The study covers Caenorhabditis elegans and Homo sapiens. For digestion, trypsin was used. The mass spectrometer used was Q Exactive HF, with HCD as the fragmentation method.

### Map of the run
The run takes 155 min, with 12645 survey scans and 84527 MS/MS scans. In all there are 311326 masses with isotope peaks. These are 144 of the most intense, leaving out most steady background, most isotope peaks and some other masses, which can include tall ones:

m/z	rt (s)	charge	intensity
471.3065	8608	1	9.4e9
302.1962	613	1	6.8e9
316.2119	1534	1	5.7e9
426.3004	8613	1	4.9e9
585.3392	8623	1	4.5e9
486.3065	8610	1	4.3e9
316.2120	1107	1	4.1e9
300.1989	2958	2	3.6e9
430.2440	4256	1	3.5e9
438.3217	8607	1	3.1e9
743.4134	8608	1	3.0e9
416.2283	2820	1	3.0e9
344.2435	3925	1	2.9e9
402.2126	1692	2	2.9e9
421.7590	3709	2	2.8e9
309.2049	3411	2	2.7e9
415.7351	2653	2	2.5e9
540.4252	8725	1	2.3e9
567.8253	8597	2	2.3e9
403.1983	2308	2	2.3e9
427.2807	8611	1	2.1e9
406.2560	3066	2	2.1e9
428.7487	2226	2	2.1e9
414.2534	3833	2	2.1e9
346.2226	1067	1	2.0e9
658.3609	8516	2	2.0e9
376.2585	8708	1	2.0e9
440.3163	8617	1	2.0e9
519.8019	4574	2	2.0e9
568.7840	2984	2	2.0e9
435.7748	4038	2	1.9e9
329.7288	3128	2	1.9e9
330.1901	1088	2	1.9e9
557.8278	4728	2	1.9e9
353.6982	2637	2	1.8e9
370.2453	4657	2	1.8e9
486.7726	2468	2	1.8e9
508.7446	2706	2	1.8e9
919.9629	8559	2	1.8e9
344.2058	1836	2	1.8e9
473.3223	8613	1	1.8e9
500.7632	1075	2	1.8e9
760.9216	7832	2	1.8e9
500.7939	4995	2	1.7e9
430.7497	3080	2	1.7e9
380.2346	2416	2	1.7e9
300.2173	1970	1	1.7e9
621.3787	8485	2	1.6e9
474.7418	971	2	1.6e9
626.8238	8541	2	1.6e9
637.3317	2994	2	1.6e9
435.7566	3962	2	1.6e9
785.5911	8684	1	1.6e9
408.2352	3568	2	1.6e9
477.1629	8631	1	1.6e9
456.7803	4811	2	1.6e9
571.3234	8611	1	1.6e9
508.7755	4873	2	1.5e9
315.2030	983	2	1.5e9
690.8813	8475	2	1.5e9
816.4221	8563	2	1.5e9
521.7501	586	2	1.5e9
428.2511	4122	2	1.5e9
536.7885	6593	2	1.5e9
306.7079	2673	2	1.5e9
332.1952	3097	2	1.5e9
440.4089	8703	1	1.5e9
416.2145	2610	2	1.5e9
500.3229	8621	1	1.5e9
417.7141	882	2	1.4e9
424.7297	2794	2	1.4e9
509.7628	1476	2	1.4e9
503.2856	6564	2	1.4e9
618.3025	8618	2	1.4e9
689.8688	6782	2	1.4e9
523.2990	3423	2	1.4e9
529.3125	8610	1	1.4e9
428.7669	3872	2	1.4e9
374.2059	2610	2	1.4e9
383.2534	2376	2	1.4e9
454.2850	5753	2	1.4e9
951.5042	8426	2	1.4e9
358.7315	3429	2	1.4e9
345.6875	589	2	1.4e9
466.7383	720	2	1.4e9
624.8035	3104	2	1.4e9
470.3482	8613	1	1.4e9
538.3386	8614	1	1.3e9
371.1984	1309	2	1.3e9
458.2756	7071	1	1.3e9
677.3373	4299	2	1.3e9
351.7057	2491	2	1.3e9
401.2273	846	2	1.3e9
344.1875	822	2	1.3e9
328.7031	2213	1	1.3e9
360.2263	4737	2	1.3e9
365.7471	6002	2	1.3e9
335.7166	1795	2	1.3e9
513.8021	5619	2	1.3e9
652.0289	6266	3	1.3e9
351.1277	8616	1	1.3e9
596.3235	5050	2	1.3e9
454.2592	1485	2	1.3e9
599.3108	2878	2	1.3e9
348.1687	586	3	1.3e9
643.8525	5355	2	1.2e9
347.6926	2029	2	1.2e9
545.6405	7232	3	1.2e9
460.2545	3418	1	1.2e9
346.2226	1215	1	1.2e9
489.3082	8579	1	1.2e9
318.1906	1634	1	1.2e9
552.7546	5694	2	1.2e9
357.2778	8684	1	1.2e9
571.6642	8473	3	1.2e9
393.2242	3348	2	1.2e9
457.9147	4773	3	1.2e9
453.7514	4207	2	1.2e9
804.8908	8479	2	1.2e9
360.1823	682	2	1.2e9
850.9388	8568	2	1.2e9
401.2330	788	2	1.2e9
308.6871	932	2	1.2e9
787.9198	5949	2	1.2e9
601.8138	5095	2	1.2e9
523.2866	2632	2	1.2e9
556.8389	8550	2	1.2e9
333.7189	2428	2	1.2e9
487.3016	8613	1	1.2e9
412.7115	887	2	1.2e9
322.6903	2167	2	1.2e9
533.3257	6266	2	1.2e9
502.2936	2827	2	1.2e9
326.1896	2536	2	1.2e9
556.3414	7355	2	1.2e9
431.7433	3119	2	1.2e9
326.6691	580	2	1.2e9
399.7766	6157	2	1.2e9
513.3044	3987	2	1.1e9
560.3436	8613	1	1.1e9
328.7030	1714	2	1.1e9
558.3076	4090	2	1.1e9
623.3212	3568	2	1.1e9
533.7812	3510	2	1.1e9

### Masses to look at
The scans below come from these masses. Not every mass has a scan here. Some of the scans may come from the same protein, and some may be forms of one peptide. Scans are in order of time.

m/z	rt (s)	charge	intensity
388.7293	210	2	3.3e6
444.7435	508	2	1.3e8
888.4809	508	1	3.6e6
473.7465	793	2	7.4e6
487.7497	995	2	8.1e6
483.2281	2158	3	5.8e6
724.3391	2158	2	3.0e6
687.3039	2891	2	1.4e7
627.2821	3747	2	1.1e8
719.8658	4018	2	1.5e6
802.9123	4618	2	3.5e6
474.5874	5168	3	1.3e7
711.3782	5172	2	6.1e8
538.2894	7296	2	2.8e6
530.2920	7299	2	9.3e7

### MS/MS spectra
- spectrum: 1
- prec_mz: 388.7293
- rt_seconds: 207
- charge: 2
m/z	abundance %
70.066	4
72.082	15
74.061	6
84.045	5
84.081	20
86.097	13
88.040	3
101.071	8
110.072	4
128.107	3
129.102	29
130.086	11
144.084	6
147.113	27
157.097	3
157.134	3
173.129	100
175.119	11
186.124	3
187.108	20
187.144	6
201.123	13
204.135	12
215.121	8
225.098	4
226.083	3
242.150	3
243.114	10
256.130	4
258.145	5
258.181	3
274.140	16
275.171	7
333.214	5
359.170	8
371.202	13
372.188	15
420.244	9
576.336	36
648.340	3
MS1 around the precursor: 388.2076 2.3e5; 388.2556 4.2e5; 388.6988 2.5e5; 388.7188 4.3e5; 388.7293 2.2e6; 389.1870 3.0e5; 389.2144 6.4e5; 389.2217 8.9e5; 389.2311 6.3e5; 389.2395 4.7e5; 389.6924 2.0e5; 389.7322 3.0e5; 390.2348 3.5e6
Assigned peaks: 147.113 (y1 +K), 333.214 (y2 +K[Carboxymethyl]), 420.244 (y3 +S), 576.336 (y5 +GV), 201.123 (b2 +TV), 258.145 (b3 +G), 129.102 (y1-H2O), 130.086 (y1-NH3), 74.061 (a1), 173.129 (a2), 157.097 (internal VG), 187.108 (internal VS), 256.130 (internal SK[Carboxymethyl]-H2O), 274.140 (internal SK[Carboxymethyl]), 72.082 (V immonium), 84.081 (K-NH3 immonium)
Leading candidate: TVGVSK[Carboxymethyl]K (0.75)

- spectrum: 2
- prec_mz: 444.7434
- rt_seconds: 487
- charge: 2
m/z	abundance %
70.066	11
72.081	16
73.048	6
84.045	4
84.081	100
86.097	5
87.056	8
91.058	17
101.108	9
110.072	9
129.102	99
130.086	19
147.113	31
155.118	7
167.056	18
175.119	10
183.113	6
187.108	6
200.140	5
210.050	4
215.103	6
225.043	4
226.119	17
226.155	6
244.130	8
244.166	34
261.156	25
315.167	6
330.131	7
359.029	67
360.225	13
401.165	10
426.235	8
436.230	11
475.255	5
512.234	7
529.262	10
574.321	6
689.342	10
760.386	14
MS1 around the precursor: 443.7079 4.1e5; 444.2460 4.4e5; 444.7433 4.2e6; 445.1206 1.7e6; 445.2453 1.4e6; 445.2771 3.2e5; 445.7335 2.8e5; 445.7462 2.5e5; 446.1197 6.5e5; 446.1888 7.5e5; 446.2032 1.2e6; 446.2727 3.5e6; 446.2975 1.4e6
Assigned peaks: 147.113 (y1 +K), 261.156 (y2 +N), 360.225 (y3 +V), 475.255 (y4 +D), 574.321 (y5 +V), 689.342 (y6 +D), 760.386 (y7 +A), 200.140 (b2 +KA), 315.167 (b3 +D), 529.262 (b5 +VD), 129.102 (y1-H2O), 130.086 (y1-NH3), 244.130 (y2-NH3), 183.113 (b2-NH3), 512.234 (b5-NH3), 101.108 (a1), 436.230 (precursor-NH3 2+), 330.131 (internal DVD), 401.165 (internal ADVD), 72.081 (V immonium), 84.081 (K-NH3 immonium), 87.056 (N immonium)
Leading candidate: KADVDVNK (0.99)

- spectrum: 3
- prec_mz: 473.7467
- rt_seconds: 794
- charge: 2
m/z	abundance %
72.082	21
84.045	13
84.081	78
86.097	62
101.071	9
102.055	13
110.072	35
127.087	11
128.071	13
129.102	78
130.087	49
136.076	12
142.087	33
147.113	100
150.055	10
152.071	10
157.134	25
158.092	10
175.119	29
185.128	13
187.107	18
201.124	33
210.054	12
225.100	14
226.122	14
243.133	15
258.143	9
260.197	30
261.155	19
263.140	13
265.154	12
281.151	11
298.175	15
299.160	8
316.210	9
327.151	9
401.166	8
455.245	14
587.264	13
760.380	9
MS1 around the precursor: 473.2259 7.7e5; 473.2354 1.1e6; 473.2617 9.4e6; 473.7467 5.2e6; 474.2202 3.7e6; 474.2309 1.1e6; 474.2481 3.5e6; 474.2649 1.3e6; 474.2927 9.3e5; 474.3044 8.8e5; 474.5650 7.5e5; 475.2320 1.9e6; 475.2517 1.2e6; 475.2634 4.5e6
Compared with scan 2, this peptide measures about 58.01 Da heavier. Shared peaks include that scan's y1, y2 and y7. Shifted by that mass: that scan's b2 to 258.143, b5 to 587.264.
Assigned peaks: 147.113 (y1 +K), 261.155 (y2 +N), 760.380 (y7), 258.143 (b2 +K[Carboxymethyl]A), 587.264 (b5 +DVD), 129.102 (y1-H2O), 130.087 (y1-NH3), 401.166 (internal ADVD), 72.082 (V immonium), 84.081 (K-NH3 immonium)
Leading candidate: K[Carboxymethyl]ADVDVNK (0.75)

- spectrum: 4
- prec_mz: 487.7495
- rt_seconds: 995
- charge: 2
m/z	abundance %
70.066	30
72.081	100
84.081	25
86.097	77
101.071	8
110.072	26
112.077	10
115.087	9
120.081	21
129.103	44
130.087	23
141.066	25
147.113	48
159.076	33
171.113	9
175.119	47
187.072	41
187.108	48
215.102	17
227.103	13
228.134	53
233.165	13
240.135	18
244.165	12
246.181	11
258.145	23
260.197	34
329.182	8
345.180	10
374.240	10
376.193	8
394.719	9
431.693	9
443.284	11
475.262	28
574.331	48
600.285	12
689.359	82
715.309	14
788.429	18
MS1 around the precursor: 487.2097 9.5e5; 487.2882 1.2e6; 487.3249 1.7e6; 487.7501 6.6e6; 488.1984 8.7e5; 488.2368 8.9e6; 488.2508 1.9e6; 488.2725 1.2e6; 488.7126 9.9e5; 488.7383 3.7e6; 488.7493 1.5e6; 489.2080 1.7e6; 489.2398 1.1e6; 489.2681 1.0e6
Assigned peaks: 175.119 (y1 +R), 475.262 (y3 +NK[Carboxymethyl]), 574.331 (y4 +V), 689.359 (y5 +D), 345.180 (y5 2+), 788.429 (y6 +V), 394.719 (y6 2+), 187.072 (b2 +AD), 159.076 (a2), 258.145 (a3), 187.108 (internal DV-CO), 215.102 (internal DV), 72.081 (V immonium)
Leading candidate: ADVDVNK[Carboxymethyl]R (0.75)

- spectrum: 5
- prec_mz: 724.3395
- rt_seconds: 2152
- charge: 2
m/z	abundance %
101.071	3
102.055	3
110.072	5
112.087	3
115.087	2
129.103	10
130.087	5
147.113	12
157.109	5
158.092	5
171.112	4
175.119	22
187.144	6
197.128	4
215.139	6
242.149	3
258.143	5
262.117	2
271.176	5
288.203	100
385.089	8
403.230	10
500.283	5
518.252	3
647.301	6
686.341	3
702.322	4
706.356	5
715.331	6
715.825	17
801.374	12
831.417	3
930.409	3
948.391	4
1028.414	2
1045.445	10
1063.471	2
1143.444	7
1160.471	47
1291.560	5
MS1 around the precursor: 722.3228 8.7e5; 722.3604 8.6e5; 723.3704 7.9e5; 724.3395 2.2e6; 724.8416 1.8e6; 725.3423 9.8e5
Assigned peaks: 175.119 (y1 +R), 288.203 (y2 +L), 403.230 (y3 +D), 518.252 (y4 +D), 647.301 (y5 +E), 948.391 (y8 +GED), 1291.560 (y11 +TIE), 500.283 (b4), 686.341 (b6 +GE), 801.374 (b7 +D), 930.409 (b8 +E), 1045.445 (b9 +D), 1160.471 (b10 +D), 157.109 (y1-H2O), 158.092 (y1-NH3), 271.176 (y2-NH3), 1028.414 (b9-NH3), 1143.444 (b10-NH3), 715.331 (precursor-H2O 2+), 715.825 (precursor-NH3 2+), 187.144 (internal TI-CO), 197.128 (internal TI-H2O), 215.139 (internal TI), 102.055 (E immonium), 112.087 (R-NH3 immonium)
Leading candidate: RTIEGEDEDDLR (0.99)

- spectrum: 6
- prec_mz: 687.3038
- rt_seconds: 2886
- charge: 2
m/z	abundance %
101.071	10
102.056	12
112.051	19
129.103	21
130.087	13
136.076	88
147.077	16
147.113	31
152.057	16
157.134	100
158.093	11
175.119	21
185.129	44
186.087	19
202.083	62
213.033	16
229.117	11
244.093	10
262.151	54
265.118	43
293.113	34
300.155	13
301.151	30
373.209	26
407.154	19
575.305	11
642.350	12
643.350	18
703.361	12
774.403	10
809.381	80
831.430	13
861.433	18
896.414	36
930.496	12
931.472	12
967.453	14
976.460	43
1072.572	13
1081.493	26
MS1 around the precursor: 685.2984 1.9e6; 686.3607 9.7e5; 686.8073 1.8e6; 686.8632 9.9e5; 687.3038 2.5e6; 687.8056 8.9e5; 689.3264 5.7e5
Assigned peaks: 175.119 (y1 +R), 262.151 (y2 +S), 809.381 (y7), 896.414 (y8 +S), 967.453 (y9 +A), 1081.493 (y10 +N), 293.113 (b2 +YE), 407.154 (b3 +N), 158.093 (y1-NH3), 265.118 (a2), 102.056 (E immonium), 136.076 (Y immonium)
Leading candidate: YENASPSFTDSR (0.99)

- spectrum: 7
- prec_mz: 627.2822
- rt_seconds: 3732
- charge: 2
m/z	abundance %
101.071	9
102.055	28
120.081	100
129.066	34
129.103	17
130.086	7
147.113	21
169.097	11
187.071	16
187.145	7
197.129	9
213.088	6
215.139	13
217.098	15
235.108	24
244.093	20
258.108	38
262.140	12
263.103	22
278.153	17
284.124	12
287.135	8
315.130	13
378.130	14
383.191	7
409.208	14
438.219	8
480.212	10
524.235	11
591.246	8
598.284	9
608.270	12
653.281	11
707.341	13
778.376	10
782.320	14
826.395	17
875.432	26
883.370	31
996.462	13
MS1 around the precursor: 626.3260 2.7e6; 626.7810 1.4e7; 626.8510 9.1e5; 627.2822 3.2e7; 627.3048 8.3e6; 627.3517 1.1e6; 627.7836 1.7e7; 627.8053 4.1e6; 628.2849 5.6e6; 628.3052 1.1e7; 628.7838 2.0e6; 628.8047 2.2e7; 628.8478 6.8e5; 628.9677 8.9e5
Assigned peaks: 147.113 (y1 +K), 262.140 (y2 +D), 409.208 (y3 +F), 524.235 (y4 +D), 653.281 (y5 +E), 782.320 (y6 +E), 883.370 (y7 +T), 996.462 (y8 +L), 129.066 (b2 +AG), 258.108 (b3 +E), 129.103 (y1-H2O), 130.086 (y1-NH3), 101.071 (a2), 187.071 (internal GE), 187.145 (internal LT-CO), 197.129 (internal LT-H2O), 215.139 (internal LT), 102.055 (E immonium), 120.081 (F immonium)
Leading candidate: AGELTEEDFDK (0.99)
Likely also present: FDDPAVQSDMK [z=2] - 263.103 (b2), 278.153 (y2), 378.130 (b3), 480.212 (y4), 608.270 (y5), 707.341 (y6), 778.376 (y7), 875.432 (y8)

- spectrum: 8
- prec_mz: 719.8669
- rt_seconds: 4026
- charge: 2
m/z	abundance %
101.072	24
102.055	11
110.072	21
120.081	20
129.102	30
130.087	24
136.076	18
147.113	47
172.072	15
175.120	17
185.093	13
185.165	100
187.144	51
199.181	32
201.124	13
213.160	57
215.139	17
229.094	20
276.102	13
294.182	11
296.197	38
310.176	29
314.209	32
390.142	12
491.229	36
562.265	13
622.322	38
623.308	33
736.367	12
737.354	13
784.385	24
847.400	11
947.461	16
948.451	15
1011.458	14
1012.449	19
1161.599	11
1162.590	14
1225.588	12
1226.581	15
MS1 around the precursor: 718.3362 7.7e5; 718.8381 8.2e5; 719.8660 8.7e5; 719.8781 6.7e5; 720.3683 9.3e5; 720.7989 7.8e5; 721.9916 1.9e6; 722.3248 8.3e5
Assigned peaks: 147.113 (y1 +K), 310.176 (y2 +Y), 622.322 (y5 +PSQ), 737.354 (y6 +N[Deamidated]), 1012.449 (y8 +M[Oxidation]Q), 1226.581 (y10 +TI), 213.160 (b2 +IV), 314.209 (b3 +T), 129.102 (y1-H2O), 130.087 (y1-NH3), 847.400 (y7-H2O), 948.451 (y8-CH4SO), 296.197 (b3-H2O), 185.165 (a2), 185.093 (internal PS), 187.144 (internal TI-CO), 201.124 (internal VT), 215.139 (internal TI), 276.102 (internal M[Oxidation]Q), 101.072 (Q immonium), 136.076 (Y immonium)
Leading candidate: IVTIM[Oxidation]QN[Deamidated]PSQYK (0.60) or IVTIM[Oxidation]Q[Deamidated]NPSQYK (0.30)
The doubt is over which residue is modified.

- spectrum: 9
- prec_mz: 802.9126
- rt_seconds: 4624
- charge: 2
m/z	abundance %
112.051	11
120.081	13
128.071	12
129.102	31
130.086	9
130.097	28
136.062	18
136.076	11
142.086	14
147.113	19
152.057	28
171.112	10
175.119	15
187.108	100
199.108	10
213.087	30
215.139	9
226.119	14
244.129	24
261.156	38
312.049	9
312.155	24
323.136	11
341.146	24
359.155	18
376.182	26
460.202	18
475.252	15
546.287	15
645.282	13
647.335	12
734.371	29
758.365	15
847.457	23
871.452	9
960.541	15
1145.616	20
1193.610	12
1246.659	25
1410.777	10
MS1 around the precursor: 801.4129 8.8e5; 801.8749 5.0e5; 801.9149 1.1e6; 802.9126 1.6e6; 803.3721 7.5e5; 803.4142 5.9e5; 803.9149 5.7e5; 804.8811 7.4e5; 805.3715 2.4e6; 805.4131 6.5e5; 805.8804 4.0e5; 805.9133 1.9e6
Assigned peaks: 147.113 (y1 +K), 261.156 (y2 +N), 376.182 (y3 +D), 475.252 (y4 +V), 546.287 (y5 +A), 647.335 (y6 +T), 734.371 (y7 +S), 847.457 (y8 +L), 960.541 (y9 +L), 1145.616 (y11 +GQ), 1246.659 (y12 +T), 359.155 (b3 +DGK[Carboxymethyl]), 460.202 (b4 +T), 645.282 (b6 +GQ), 758.365 (b7 +L), 871.452 (b8 +L), 129.102 (y1-H2O), 130.086 (y1-NH3), 244.129 (y2-NH3), 341.146 (b3-H2O), 171.112 (internal AV)
Leading candidate: DGK[Carboxymethyl]TGQLLSTAVDNK (0.70)

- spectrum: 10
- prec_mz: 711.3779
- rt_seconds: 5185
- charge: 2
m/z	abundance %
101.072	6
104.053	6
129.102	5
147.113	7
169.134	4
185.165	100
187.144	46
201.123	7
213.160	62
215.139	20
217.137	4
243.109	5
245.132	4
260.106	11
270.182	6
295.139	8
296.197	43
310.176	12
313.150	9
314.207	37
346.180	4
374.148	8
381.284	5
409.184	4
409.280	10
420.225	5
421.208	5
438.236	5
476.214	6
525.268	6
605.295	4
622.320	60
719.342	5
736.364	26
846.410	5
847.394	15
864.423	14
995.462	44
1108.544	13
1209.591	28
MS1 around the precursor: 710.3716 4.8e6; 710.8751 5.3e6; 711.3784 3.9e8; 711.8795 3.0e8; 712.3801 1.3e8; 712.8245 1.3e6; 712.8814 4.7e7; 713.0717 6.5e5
Assigned peaks: 147.113 (y1 +K), 310.176 (y2 +Y), 438.236 (y3 +Q), 525.268 (y4 +S), 622.320 (y5 +P), 736.364 (y6 +N), 864.423 (y7 +Q), 995.462 (y8 +M), 1108.544 (y9 +I), 1209.591 (y10 +T), 605.295 (y10 2+), 213.160 (b2 +IV), 314.207 (b3 +T), 129.102 (y1-H2O), 420.225 (y3-H2O), 421.208 (y3-NH3), 719.342 (y6-NH3), 846.410 (y7-H2O), 847.394 (y7-NH3), 296.197 (b3-H2O), 409.280 (b4-H2O), 185.165 (a2), 187.144 (internal TI-CO), 201.123 (internal VT), 215.139 (internal TI), 217.137 (internal IM-CO), 243.109 (internal QN), 245.132 (internal IM), 260.106 (internal MQ), 295.139 (internal PSQ-H2O), 313.150 (internal PSQ), 346.180 (internal TIM), 374.148 (internal MQN), 476.214 (internal PSQY), 101.072 (Q immonium), 104.053 (M immonium)
Leading candidate: IVTIMQNPSQYK (0.99)

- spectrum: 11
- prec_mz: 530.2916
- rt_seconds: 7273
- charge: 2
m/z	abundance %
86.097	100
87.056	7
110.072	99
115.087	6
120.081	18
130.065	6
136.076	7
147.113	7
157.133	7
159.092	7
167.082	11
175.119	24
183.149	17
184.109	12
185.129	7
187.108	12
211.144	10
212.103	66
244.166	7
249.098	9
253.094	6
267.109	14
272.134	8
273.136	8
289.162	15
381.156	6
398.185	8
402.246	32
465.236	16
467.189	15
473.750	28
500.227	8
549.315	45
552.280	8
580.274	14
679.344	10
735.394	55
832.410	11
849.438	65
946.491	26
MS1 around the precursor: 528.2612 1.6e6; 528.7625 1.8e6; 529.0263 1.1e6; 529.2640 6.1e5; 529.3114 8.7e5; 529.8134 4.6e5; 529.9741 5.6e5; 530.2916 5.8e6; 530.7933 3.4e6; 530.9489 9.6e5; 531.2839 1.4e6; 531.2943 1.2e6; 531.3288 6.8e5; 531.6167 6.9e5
Assigned peaks: 175.119 (y1 +R), 289.162 (y2 +N), 402.246 (y3 +L), 549.315 (y4 +F), 735.394 (y5 +W), 849.438 (y6 +N), 946.491 (y7 +P), 473.750 (y7 2+), 211.144 (b2 +IP), 272.134 (y2-NH3), 832.410 (y6-NH3), 465.236 (y7-NH3 2+), 183.149 (a2), 184.109 (internal PN-CO), 212.103 (internal PN), 398.185 (internal PNW), 86.097 (L/I immonium), 87.056 (N immonium), 120.081 (F immonium), 159.092 (W immonium)
Leading candidate: IPNWFLNR (0.99)

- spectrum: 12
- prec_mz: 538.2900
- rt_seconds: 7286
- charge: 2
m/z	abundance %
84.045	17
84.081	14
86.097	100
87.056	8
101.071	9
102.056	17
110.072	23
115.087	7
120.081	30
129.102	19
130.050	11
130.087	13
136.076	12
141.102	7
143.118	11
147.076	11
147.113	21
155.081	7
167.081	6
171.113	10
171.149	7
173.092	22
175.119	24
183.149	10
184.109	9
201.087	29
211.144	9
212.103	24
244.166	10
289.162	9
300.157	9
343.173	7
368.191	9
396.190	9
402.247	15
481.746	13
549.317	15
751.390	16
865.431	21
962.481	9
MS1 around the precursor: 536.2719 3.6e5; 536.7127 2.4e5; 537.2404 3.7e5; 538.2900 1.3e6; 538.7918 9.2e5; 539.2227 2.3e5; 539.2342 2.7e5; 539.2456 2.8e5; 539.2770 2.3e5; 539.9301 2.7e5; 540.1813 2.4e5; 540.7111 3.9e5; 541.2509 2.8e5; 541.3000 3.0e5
Compared with scan 11, the neutral mass is about 16.00 Da heavier. Shared peaks include scan 11's b2, y1, y2, y3 and y4. Moved by the same mass, divided by the ion's charge: that scan's y5 to 751.390, y6 to 865.431, y7 to 962.481, y7 2+ to 481.746.
Assigned peaks: 175.119 (y1 +R), 289.162 (y2 +N), 402.247 (y3 +L), 549.317 (y4 +F), 751.390 (y5 +W[Oxidation]), 865.431 (y6 +N), 962.481 (y7 +P), 481.746 (y7 2+), 211.144 (b2 +IP), 183.149 (a2), 184.109 (internal PN-CO), 212.103 (internal PN), 86.097 (L/I immonium), 87.056 (N immonium), 120.081 (F immonium)
Leading candidate: IPNW[Oxidation]FLNR (0.90)

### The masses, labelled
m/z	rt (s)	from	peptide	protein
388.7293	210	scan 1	TVGVSK[Carboxymethyl]K (uncertain)	rps-18, if the peptide is right
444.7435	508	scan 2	KADVDVNK	rps-18
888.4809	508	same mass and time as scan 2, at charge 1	KADVDVNK	rps-18
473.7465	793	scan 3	K[Carboxymethyl]ADVDVNK (uncertain)	rps-18, if the peptide is right
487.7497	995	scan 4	ADVDVNK[Carboxymethyl]R (uncertain)	rps-18, if the peptide is right
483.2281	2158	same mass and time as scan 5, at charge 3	RTIEGEDEDDLR	snap-1
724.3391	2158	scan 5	RTIEGEDEDDLR	snap-1
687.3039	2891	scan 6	YENASPSFTDSR	snap-1
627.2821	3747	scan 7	AGELTEEDFDK	rps-18
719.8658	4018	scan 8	IVTIM[Oxidation]QN[Deamidated]PSQYK (site uncertain)	rps-18
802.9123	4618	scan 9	DGK[Carboxymethyl]TGQLLSTAVDNK (uncertain)	rps-18, if the peptide is right
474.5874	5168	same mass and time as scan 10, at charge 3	IVTIMQNPSQYK	rps-18
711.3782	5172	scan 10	IVTIMQNPSQYK	rps-18
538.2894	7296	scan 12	IPNW[Oxidation]FLNR	rps-18
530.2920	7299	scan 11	IPNWFLNR	rps-18

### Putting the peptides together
- Scans 2, 7, 8, 10, 11 and 12: 4 peptides of Small ribosomal subunit protein uS13 (rps-18, O18240). These scans cover residues 47-54 and 56-86 of its 154 residues. Scans 1, 3, 4 and 9 may belong here too.
- Scans 5 and 6: 2 peptides of Alpha-soluble NSF attachment protein (snap-1, Q18921). These scans cover residues 227-238 and 284-295 of its 295 residues.